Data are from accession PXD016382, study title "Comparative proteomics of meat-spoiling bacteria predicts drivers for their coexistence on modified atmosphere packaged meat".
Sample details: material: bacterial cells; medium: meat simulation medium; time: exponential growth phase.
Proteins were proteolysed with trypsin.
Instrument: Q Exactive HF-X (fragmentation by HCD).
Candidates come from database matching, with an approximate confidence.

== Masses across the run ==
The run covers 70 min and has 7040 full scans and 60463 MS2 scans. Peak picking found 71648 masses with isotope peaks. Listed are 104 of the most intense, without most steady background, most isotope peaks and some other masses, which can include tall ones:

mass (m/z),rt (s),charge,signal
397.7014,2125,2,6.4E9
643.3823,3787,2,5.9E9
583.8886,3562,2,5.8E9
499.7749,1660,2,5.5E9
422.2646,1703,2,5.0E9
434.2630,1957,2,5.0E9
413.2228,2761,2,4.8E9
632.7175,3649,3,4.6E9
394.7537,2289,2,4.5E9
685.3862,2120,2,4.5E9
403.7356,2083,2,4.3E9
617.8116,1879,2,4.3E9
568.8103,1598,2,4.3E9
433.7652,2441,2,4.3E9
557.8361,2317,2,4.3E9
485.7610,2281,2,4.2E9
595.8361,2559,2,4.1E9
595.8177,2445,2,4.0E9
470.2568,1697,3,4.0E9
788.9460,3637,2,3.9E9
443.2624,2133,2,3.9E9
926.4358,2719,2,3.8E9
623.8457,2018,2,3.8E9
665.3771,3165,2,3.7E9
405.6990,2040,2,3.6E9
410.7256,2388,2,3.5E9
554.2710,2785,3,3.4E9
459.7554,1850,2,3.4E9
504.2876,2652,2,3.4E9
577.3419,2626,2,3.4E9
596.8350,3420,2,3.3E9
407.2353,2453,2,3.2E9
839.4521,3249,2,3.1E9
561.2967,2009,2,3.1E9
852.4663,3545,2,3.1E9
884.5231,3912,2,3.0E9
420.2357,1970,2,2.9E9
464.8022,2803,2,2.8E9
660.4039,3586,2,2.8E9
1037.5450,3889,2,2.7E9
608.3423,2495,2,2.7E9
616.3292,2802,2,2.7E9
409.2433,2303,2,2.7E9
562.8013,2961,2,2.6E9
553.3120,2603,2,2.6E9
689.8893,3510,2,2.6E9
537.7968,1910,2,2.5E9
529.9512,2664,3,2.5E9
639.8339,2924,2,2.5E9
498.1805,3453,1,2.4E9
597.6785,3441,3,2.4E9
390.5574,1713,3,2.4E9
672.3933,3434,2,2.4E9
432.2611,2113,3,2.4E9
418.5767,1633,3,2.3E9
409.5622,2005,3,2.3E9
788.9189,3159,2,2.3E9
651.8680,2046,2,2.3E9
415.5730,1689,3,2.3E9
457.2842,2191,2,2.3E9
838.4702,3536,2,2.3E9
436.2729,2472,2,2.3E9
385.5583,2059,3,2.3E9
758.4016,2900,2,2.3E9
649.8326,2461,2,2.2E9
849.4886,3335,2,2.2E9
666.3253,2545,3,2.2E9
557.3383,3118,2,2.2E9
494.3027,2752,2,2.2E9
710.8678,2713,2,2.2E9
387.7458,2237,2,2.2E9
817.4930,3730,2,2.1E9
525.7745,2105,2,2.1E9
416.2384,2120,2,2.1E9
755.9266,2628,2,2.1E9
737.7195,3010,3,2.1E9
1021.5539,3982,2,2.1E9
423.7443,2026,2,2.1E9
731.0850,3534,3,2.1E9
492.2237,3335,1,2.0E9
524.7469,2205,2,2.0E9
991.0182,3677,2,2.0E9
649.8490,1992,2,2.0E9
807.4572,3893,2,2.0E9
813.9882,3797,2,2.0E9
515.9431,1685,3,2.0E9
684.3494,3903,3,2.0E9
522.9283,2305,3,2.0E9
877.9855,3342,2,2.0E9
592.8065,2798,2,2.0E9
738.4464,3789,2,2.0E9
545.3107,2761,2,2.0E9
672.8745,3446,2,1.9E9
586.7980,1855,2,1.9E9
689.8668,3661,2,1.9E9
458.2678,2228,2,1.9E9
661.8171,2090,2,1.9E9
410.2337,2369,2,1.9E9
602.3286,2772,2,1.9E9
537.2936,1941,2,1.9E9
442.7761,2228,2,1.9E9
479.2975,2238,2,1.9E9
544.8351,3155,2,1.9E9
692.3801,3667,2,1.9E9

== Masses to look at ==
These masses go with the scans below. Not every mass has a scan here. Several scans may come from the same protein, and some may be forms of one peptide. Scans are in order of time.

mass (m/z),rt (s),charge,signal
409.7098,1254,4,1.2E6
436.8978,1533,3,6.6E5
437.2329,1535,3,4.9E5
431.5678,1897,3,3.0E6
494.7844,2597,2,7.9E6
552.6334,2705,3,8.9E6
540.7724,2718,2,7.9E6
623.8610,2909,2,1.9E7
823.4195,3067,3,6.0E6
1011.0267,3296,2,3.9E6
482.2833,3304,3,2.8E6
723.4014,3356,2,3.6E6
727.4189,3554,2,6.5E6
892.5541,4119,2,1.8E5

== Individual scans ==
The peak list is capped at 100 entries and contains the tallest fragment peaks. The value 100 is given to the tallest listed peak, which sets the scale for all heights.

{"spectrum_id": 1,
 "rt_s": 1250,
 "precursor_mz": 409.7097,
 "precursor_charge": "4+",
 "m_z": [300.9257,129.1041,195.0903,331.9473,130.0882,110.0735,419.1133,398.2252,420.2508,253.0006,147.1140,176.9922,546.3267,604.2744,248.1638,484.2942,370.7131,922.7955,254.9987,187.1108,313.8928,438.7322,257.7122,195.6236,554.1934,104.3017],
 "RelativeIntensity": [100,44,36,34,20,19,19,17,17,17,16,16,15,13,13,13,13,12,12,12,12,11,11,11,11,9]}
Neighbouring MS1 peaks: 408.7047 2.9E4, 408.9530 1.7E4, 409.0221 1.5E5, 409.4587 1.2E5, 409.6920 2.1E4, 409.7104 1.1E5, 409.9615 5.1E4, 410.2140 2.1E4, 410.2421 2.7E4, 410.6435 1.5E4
Ion assignments: 110.0735 is immonium H, 129.1041 is y(1)-H2O, 130.0882 is y(1)-NH3, 147.1140 is y(1), 195.0903 is b(2), 248.1638 is y(2), 370.7131 is y(8) 2+, 420.2508 is y(9) 2+, 484.2942 is y(10) 2+, 546.3267 is y(6), 554.1934 is b(5)
Best candidate: GHDDENKVGHGGAITK with an M+1 precursor
Estimated probability: 90%
Other contenders: none in contention
Protein: 1,4-dihydroxy-2-naphthoate octaprenyltransferase (menA, A0A1D2KUT6)

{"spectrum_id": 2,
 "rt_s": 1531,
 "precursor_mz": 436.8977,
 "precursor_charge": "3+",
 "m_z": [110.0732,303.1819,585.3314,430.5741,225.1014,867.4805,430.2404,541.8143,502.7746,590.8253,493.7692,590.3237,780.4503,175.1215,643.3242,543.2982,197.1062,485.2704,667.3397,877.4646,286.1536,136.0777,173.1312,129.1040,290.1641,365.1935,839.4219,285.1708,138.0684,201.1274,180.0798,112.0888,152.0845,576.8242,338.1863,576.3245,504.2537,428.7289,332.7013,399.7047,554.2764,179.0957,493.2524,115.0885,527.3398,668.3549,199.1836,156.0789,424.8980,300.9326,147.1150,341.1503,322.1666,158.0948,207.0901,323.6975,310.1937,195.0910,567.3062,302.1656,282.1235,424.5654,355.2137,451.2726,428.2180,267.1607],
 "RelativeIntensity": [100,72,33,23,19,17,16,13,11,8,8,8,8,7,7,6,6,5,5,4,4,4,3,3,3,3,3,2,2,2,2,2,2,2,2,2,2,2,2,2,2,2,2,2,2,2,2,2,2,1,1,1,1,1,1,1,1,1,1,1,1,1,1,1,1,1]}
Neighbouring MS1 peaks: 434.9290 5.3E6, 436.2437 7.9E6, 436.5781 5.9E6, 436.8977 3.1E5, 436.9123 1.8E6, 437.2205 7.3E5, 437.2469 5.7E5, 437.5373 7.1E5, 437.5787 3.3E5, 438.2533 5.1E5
Ion assignments: 110.0732 is immonium H, 136.0777 is immonium Y, 147.1150 is y(1), 338.1863 is y(3)-NH3, 355.2137 is y(3), 504.2537 is b(4), 543.2982 is y(5)
Best candidate: KM(ox)IDYVSTHAK
Estimated probability: 80%
Other contenders: none in contention
Protein: NLPA lipoprotein (CNY62_04275, A0A1D2L278), if the peptide is right

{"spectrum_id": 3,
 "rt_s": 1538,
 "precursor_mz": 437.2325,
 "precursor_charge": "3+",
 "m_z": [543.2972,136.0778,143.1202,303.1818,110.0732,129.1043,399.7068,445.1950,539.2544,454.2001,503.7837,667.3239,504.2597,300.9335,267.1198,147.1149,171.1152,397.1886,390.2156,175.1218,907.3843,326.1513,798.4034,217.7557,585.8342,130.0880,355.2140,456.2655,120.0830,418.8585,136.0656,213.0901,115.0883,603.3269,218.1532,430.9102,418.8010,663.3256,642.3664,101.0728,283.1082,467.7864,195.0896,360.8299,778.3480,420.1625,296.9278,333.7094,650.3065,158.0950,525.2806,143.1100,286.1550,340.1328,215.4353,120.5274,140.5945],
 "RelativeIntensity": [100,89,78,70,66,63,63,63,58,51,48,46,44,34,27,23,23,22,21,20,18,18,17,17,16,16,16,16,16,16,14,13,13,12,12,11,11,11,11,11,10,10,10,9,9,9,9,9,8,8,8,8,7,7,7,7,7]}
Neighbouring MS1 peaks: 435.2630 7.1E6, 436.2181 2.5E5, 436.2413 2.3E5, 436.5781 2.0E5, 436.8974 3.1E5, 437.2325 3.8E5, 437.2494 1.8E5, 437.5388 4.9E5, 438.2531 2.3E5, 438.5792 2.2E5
Ion assignments: 110.0732 is immonium H, 129.1043 is y(1)-H2O, 130.0880 is y(1)-NH3, 136.0778 is immonium Y, 147.1149 is y(1), 218.1532 is y(2), 326.1513 is int(STH), 355.2140 is y(3), 397.1886 is int(STHA), 456.2655 is y(4), 504.2597 is b(4), 525.2806 is y(5)-H2O, 543.2972 is y(5), 603.3269 is b(5)-CH4SO, 642.3664 is y(6), 667.3239 is b(5)
Best candidate: KM(ox)IDYVSTHAK with an M+1 precursor
Estimated probability: 99%
Other contenders: none in contention
Protein: NLPA lipoprotein (CNY62_04275, A0A1D2L278)

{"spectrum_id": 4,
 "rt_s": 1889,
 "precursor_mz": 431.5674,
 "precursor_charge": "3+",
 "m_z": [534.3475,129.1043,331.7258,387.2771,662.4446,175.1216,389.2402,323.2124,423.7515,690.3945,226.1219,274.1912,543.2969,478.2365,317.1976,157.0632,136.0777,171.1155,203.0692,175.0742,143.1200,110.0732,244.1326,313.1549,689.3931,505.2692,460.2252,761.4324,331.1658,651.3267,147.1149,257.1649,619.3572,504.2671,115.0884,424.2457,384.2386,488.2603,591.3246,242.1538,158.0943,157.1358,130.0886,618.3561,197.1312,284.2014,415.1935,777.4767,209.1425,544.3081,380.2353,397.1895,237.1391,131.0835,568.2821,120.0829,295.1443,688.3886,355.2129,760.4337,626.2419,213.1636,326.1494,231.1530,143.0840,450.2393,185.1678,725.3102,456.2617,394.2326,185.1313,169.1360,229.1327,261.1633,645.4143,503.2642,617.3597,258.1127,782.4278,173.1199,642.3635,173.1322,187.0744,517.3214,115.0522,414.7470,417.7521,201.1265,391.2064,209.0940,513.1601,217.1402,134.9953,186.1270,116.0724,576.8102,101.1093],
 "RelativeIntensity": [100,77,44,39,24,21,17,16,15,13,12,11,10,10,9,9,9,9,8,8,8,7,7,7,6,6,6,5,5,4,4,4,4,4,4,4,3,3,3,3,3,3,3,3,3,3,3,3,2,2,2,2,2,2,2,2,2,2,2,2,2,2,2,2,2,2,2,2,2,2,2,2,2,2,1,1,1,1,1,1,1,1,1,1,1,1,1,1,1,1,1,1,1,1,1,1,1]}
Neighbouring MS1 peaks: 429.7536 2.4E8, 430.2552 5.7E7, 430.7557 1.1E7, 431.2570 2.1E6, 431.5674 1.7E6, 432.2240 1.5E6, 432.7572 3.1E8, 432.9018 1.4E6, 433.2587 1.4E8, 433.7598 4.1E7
Ion assignments: 101.1093 is a(1), 110.0732 is immonium H, 129.1043 is y(1)-H2O, 130.0886 is y(1)-NH3, 136.0777 is immonium Y, 147.1149 is y(1), 201.1265 is y(2)-NH3, 355.2129 is y(3), 456.2617 is y(4), 488.2603 is b(4), 543.2969 is y(5), 642.3635 is y(6), 651.3267 is b(5)
Best candidate: KMIDYVSTHAK
Estimated probability: 90%
Other contenders: none in contention
Protein: NLPA lipoprotein (CNY62_04275, A0A1D2L278)

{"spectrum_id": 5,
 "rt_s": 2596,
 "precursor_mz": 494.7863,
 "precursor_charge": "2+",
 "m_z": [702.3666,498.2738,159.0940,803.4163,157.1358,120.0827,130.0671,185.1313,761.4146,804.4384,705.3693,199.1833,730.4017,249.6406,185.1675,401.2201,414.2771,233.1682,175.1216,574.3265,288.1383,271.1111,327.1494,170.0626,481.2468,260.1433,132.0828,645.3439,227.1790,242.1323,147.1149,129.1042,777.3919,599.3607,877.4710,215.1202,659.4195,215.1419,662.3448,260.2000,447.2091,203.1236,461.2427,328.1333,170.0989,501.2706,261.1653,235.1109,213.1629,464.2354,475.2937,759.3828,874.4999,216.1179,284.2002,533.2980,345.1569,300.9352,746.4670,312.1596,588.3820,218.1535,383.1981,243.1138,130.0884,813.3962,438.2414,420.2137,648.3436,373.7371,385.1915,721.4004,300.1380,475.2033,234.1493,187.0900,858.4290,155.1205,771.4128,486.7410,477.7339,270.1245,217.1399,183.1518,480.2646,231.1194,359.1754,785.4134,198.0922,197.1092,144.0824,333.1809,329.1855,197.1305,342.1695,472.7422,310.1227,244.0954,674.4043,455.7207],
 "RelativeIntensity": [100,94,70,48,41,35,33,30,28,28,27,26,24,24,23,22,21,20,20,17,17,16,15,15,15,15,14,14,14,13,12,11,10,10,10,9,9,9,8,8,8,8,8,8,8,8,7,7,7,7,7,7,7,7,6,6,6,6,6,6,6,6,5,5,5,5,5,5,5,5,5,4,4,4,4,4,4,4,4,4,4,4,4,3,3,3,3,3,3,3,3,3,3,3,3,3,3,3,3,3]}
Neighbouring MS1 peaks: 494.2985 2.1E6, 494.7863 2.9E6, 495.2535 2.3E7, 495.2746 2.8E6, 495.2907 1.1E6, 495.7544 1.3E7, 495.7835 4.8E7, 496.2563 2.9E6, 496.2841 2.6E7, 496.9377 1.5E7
Ion assignments: 129.1042 is y(1)-H2O, 130.0884 is y(1)-NH3, 147.1149 is y(1), 157.1358 is a(2), 185.1313 is b(2), 218.1535 is y(2), 284.2002 is b(3), 329.1855 is y(3)-H2O, 461.2427 is y(4), 574.3265 is y(5), 705.3693 is y(6), 771.4128 is b(7), 804.4384 is y(7)
Best candidate: ALVMLNEAK
Estimated probability: 90%
Other contenders: none in contention
Protein: NLPA lipoprotein (CNY62_04275, A0A1D2L278)
Probably co-isolated: WTGFPPER/2 at m/z 495.25, with 175.1216 is y(1), 288.1383 is b(2), 401.2201 is y(3), 498.2738 is y(4), 645.3439 is y(5), 702.3666 is y(6), 803.4163 is y(7)

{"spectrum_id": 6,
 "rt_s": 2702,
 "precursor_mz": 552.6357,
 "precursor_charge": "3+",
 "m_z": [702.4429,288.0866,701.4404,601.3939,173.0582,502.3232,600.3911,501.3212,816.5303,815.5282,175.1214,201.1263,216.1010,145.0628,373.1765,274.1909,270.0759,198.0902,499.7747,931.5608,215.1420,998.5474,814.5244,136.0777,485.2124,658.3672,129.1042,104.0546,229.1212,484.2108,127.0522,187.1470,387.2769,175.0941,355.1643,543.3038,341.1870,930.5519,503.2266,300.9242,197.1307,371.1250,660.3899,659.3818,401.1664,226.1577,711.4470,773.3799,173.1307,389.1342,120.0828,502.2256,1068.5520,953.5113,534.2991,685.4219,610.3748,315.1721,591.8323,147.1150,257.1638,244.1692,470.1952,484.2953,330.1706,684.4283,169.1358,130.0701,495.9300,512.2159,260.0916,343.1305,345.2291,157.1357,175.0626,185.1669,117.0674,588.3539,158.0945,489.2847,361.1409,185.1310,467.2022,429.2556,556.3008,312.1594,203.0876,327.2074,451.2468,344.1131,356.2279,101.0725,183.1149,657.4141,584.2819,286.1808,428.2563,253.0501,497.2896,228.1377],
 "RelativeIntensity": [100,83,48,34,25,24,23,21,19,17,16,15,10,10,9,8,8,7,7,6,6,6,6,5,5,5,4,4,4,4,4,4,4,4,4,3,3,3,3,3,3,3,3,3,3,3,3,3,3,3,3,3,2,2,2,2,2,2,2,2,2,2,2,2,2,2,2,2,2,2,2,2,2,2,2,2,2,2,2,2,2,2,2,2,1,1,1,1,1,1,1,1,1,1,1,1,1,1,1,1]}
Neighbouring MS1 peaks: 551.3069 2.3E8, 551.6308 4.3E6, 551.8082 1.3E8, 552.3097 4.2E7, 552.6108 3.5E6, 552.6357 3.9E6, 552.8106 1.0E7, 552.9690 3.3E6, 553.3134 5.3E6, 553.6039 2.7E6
Ion assignments: 117.0674 is a(2), 127.0522 is b(2)-H2O, 145.0628 is b(2), 158.0945 is y(1)-NH3, 175.1214 is y(1), 260.0916 is b(3), 343.1305 is b(4)-H2O, 345.2291 is y(3), 361.1409 is b(4), 451.2468 is y(8) 2+, 499.7747 is y(9) 2+, 591.8323 is y(11) 2+, 658.3672 is y(6)
Best candidate: SGDTIALPKDPTDLGR
Estimated probability: 90%
Other contenders: none in contention
Protein: NLPA lipoprotein (CNY62_04275, A0A1D2L278)
Probably co-isolated: DGDITVNIVR/2 at m/z 551.31, with 173.0582 is b(2), 274.1909 is y(2), 288.0866 is b(3), 387.2769 is y(3), 501.3212 is y(4), 600.3911 is y(5), 701.4404 is y(6), 814.5244 is y(7)

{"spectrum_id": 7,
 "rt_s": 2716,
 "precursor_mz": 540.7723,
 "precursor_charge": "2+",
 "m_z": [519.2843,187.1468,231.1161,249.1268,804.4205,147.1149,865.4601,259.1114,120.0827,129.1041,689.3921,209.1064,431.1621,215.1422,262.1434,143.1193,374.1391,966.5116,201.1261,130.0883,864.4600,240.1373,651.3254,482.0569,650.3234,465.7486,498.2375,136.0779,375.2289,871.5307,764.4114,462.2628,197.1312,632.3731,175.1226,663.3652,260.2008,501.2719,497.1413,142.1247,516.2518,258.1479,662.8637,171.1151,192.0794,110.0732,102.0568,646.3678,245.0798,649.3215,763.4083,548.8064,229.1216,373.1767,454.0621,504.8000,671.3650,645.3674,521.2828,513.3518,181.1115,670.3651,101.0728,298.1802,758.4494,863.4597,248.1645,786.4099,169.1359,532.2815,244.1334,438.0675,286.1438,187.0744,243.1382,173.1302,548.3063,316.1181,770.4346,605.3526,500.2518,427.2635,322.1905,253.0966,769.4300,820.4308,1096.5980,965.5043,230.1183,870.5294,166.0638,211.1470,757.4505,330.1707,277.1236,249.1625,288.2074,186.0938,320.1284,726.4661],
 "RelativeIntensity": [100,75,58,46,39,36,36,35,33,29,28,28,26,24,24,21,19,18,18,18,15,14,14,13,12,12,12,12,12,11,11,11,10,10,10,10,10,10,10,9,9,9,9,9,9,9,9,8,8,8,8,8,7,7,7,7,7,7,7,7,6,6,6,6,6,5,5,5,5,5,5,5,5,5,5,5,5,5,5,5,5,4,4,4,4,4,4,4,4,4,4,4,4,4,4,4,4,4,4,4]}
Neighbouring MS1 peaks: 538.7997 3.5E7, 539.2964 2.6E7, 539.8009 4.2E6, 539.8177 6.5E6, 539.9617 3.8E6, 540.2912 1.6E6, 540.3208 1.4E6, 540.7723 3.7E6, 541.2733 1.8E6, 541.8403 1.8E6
Ion assignments: 102.0568 is a(1), 120.0827 is immonium F, 129.1041 is y(1)-H2O, 130.0883 is y(1)-NH3, 147.1149 is y(1), 240.1373 is int(IGS-H2O), 244.1334 is y(2)-H2O, 249.1268 is a(2), 258.1479 is int(IGS), 259.1114 is b(2)-H2O, 262.1434 is y(2), 277.1236 is b(2), 286.1438 is int(DGI), 320.1284 is int(FDG), 373.1767 is int(GSLD), 374.1391 is b(3)-H2O, 375.2289 is y(3), 431.1621 is b(4)-H2O, 462.2628 is y(4), 501.2719 is y(5)-H2O, 519.2843 is y(5), 632.3731 is y(6), 689.3921 is y(7), 786.4099 is y(8)-H2O, 804.4205 is y(8)
Best candidate: EFDGIGSLDK
Estimated probability: 99%
Other contenders: none in contention
Protein: NLPA lipoprotein (CNY62_04275, A0A1D2L278)

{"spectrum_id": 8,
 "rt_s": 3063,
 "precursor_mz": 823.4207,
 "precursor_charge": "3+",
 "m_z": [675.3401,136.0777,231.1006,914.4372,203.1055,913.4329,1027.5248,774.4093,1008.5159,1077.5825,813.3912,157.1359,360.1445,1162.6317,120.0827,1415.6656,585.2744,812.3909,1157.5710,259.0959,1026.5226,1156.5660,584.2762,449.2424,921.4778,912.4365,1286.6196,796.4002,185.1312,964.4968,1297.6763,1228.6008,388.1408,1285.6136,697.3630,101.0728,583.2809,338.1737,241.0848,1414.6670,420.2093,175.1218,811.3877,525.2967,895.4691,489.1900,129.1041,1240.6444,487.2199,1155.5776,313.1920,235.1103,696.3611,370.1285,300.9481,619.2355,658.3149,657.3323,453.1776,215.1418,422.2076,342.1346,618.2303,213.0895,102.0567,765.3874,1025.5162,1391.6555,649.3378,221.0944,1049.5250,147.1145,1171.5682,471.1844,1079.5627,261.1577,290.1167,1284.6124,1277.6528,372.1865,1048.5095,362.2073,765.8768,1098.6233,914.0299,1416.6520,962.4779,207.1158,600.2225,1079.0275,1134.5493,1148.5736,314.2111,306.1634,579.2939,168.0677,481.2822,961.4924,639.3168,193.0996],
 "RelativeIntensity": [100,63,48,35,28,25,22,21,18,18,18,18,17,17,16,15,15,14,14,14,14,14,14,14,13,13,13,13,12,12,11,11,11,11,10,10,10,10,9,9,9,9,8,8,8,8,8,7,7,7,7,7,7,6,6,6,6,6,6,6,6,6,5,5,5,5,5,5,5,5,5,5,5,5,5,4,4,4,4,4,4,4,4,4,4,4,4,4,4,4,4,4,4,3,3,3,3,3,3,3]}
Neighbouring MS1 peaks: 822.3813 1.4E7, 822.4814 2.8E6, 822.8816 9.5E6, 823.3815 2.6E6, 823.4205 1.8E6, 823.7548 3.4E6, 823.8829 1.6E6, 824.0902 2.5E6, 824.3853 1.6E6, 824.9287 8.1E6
Ion assignments: 101.0728 is immonium Q, 102.0567 is immonium E, 120.0827 is immonium F, 129.1041 is y(1)-H2O, 136.0777 is immonium Y, 147.1145 is y(1), 157.1359 is a(2), 185.1312 is b(2), 261.1577 is y(2), 313.1920 is b(3), 338.1737 is y(6) 2+, 362.2073 is y(3), 449.2424 is y(4), 481.2822 is b(5)-H2O, 649.3378 is b(12) 2+, 657.3323 is y(6)-H2O, 658.3149 is y(6)-NH3, 675.3401 is y(6), 696.3611 is b(7)-NH3, 765.3874 is b(14)-H2O 2+, 765.8768 is b(14)-NH3 2+, 774.4093 is y(7), 921.4778 is y(8), 964.4968 is b(9), 1008.5159 is y(9), 1077.5825 is b(10), 1171.5682 is y(10), 1228.6008 is y(11), 1240.6444 is b(11), 1297.6763 is b(12), 1391.6555 is y(12)
Best candidate: ALQSVVDHNIYGYSFVPESTNK
Estimated probability: 99%
Other contenders: none in contention
Protein: cysteine-S-conjugate beta-lyase (CNY62_07520, A0A1D2L589)

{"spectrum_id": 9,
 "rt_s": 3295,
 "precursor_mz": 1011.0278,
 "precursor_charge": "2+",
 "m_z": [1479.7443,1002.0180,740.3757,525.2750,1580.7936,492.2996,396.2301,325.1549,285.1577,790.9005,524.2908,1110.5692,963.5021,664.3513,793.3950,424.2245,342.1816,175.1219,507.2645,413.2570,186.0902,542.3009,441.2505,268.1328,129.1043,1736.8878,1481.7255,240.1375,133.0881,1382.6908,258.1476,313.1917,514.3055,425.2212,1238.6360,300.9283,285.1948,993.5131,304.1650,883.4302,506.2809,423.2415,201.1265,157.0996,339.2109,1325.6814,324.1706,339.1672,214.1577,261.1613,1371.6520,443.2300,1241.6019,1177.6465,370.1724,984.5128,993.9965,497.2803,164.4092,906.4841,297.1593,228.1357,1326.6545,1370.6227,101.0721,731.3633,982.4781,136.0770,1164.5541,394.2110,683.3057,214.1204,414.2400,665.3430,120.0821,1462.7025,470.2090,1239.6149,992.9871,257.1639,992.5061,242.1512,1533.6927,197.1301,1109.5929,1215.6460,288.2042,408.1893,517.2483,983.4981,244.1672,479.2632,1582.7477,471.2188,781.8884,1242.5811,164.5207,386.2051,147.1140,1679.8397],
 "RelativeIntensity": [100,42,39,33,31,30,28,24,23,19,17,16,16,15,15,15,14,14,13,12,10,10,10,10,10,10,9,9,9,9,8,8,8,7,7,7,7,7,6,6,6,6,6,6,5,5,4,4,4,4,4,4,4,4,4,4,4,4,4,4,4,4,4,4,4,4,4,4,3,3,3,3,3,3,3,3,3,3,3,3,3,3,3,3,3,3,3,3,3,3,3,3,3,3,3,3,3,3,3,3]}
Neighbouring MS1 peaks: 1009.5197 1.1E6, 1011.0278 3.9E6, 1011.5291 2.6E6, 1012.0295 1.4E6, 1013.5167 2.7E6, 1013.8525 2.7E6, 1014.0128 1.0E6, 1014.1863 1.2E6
Ion assignments: 101.0721 is a(1), 120.0821 is immonium F, 129.1043 is int(GV-CO), 157.0996 is int(GV), 175.1219 is y(1), 186.0902 is b(2), 201.1265 is int(VT), 214.1204 is int(GVG), 240.1375 is int(GVT-H2O), 257.1639 is a(3), 258.1476 is int(GVT), 261.1613 is int(FI), 268.1328 is b(3)-NH3, 285.1577 is b(3), 288.2042 is y(2), 313.1917 is int(GVGV), 324.1706 is b(4)-H2O, 325.1549 is b(4)-NH3, 342.1816 is b(4), 413.2570 is a(5), 423.2415 is b(5)-H2O, 424.2245 is b(5)-NH3, 441.2505 is b(5), 492.2996 is y(4), 514.3055 is a(6), 517.2483 is int(PGSQF), 524.2908 is b(6)-H2O, 525.2750 is b(6)-NH3, 542.3009 is b(6), 664.3513 is y(6), 731.3633 is y(14)-H2O 2+, 740.3757 is y(14) 2+, 781.8884 is y(15)-H2O 2+, 790.9005 is y(15) 2+, 793.3950 is y(7), 906.4841 is y(8), 963.5021 is y(9), 1002.0180 is precursor-H2O 2+, 1110.5692 is y(10), 1238.6360 is y(11), 1382.6908 is y(13), 1479.7443 is y(14), 1580.7936 is y(15), 1736.8878 is y(17)
Best candidate: QGVGVTPGSQFGIEGDGFIR
Estimated probability: 99%
Other contenders: none in contention
Protein: cysteine-S-conjugate beta-lyase (CNY62_07520, A0A1D2L589)

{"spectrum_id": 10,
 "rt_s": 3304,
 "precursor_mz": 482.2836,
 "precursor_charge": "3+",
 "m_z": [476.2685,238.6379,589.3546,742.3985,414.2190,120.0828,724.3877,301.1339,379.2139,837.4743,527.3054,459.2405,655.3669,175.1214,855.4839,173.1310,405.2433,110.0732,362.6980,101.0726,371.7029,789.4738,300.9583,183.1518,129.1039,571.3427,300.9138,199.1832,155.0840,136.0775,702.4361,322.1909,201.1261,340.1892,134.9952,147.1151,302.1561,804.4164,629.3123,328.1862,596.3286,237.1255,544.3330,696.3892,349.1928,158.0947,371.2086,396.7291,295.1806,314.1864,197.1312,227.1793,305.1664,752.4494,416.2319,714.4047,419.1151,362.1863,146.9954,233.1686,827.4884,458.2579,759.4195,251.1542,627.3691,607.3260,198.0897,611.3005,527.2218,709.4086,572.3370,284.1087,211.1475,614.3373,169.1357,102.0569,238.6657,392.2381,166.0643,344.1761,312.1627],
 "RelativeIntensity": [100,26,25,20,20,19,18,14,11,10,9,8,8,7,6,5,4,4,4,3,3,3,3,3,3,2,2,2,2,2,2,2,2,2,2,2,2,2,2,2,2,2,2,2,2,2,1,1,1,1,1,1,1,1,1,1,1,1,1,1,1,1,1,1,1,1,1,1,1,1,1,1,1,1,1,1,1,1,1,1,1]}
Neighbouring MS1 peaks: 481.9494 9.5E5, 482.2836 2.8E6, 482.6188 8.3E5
Ion assignments: none
Best candidate: no reliable match

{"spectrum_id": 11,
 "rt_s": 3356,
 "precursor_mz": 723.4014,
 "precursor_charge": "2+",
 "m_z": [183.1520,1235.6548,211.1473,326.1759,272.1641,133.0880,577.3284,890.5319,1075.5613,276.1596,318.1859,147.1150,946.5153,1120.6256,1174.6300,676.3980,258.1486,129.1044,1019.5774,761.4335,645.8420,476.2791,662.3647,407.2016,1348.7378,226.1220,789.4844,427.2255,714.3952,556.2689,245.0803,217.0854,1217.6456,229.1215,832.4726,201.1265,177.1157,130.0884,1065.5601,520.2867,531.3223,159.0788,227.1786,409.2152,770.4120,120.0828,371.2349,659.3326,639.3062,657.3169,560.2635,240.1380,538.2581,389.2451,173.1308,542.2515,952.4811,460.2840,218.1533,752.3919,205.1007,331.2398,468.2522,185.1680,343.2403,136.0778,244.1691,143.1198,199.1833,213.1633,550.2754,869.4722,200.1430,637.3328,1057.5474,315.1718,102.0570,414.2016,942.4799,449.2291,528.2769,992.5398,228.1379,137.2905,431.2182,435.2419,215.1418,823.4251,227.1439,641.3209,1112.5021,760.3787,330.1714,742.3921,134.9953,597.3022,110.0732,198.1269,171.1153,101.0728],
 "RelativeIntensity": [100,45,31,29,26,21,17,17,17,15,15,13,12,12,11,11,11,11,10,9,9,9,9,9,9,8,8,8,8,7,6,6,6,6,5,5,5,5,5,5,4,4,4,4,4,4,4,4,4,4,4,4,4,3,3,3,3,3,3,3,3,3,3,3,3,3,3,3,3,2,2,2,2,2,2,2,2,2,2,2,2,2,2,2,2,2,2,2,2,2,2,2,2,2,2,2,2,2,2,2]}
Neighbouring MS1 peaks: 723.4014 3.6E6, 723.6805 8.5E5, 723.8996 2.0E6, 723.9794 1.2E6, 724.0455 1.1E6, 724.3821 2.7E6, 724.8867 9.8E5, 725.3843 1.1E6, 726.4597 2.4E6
Ion assignments: 102.0570 is immonium E, 129.1044 is y(1)-H2O, 130.0884 is y(1)-NH3, 147.1150 is y(1), 159.0788 is b(2), 200.1430 is y(2)-H2O, 201.1265 is y(2)-NH3, 218.1533 is y(2), 244.1691 is a(3), 272.1641 is b(3), 331.2398 is y(3), 343.2403 is a(4), 371.2349 is b(4), 414.2016 is int(VENA), 460.2840 is y(4), 531.3223 is y(5), 597.3022 is b(6)-NH3, 662.3647 is y(6), 714.3952 is precursor-H2O 2+, 761.4335 is y(7), 832.4726 is y(8), 946.5153 is y(9), 1057.5474 is y(10)-H2O, 1075.5613 is y(10), 1174.6300 is y(11)
Best candidate: TGIVENAVMAELAK
Estimated probability: 99%
Other contenders: none in contention
Protein: cysteine-S-conjugate beta-lyase (CNY62_07520, A0A1D2L589)

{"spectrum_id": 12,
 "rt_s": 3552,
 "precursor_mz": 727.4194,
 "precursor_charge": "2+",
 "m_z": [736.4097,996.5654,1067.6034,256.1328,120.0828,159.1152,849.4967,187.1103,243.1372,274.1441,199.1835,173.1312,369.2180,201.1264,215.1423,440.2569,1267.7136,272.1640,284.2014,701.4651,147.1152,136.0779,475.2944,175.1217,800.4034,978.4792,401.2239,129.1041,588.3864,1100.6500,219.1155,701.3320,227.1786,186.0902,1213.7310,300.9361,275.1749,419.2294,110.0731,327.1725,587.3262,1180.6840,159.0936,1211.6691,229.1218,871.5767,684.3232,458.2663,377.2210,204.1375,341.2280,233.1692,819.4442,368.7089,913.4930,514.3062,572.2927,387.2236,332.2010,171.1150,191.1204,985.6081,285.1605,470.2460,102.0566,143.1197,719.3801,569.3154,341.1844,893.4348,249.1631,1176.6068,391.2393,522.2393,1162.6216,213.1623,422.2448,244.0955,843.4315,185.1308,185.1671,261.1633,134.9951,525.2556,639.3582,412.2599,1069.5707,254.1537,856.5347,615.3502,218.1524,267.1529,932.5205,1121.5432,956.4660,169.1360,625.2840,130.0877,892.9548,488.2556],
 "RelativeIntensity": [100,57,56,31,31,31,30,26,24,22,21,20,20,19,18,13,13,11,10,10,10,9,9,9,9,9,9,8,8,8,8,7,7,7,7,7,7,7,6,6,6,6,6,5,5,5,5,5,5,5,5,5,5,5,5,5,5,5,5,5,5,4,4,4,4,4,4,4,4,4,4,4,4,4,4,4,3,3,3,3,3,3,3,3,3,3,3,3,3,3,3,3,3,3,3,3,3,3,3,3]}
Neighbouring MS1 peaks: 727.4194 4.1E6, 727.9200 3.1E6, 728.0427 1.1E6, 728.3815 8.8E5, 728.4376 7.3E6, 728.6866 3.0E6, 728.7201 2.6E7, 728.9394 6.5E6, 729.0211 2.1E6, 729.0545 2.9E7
Ion assignments: 120.0828 is immonium F, 136.0779 is immonium Y, 159.1152 is a(2), 173.1312 is int(SI-CO), 175.1217 is y(1), 185.1308 is int(IA), 187.1103 is b(2), 191.1204 is int(AF-CO), 201.1264 is int(SI), 219.1155 is int(AF), 233.1692 is int(FL-CO), 254.1537 is int(SIA-H2O), 256.1328 is b(3)-H2O, 261.1633 is int(FL), 272.1640 is int(SIA), 274.1441 is b(3), 332.2010 is int(IAF), 368.7089 is y(6) 2+, 369.2180 is b(4)-H2O, 377.2210 is y(3), 440.2569 is b(5)-H2O, 458.2663 is b(5), 587.3262 is b(6)-H2O, 639.3582 is y(5), 719.3801 is y(6)-NH3, 736.4097 is y(6), 849.4967 is y(7), 996.5654 is y(8), 1067.6034 is y(9), 1180.6840 is y(10), 1267.7136 is y(11)
Best candidate: SVSIAFLPYVTTR
Estimated probability: 99%
Other contenders: none in contention
Protein: Cell-shape determining protein MreD (mreD, A0A1D2LTC7)

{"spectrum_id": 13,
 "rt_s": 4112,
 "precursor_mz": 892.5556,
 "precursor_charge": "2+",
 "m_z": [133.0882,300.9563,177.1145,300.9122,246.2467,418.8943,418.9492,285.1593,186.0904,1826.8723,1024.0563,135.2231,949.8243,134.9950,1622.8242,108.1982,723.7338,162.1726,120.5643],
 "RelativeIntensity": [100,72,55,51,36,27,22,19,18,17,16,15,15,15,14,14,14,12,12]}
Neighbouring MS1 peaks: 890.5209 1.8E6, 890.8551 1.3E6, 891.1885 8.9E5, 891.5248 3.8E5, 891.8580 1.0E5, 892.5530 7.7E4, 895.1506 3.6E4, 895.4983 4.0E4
Ion assignments: none
Best candidate: unknown

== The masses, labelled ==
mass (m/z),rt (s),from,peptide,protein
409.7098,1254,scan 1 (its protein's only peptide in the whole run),GHDDENKVGHGGAITK with an M+1 precursor,menA (rests on one peptide)
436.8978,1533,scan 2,KM(ox)IDYVSTHAK (uncertain),"NLPA lipoprotein (A0A1D2L278), if the peptide is right"
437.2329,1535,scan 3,KM(ox)IDYVSTHAK with an M+1 precursor,NLPA lipoprotein (A0A1D2L278)
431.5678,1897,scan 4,KMIDYVSTHAK,NLPA lipoprotein (A0A1D2L278)
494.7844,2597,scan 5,ALVMLNEAK,NLPA lipoprotein (A0A1D2L278)
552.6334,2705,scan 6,SGDTIALPKDPTDLGR,NLPA lipoprotein (A0A1D2L278)
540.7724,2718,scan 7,EFDGIGSLDK,NLPA lipoprotein (A0A1D2L278)
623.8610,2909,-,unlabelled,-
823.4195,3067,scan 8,ALQSVVDHNIYGYSFVPESTNK,cysteine-S-conjugate beta-lyase (A0A1D2L589)
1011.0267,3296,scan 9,QGVGVTPGSQFGIEGDGFIR,cysteine-S-conjugate beta-lyase (A0A1D2L589)
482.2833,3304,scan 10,unlabelled,-
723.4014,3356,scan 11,TGIVENAVMAELAK,cysteine-S-conjugate beta-lyase (A0A1D2L589)
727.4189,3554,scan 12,SVSIAFLPYVTTR,mreD
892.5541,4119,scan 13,unlabelled,-

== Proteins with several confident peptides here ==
- Scans 3, 4, 5, 6 and 7: 4 peptides of NLPA lipoprotein (CNY62_04275, A0A1D2L278). These scans cover residues 129-153, 160-169 and 253-263 of its 293 residues. Scan 2 may belong here too.
- Scans 8, 9 and 11: 3 peptides of cysteine-S-conjugate beta-lyase (CNY62_07520, A0A1D2L589). These scans cover residues 48-69 and 327-360 of its 395 residues.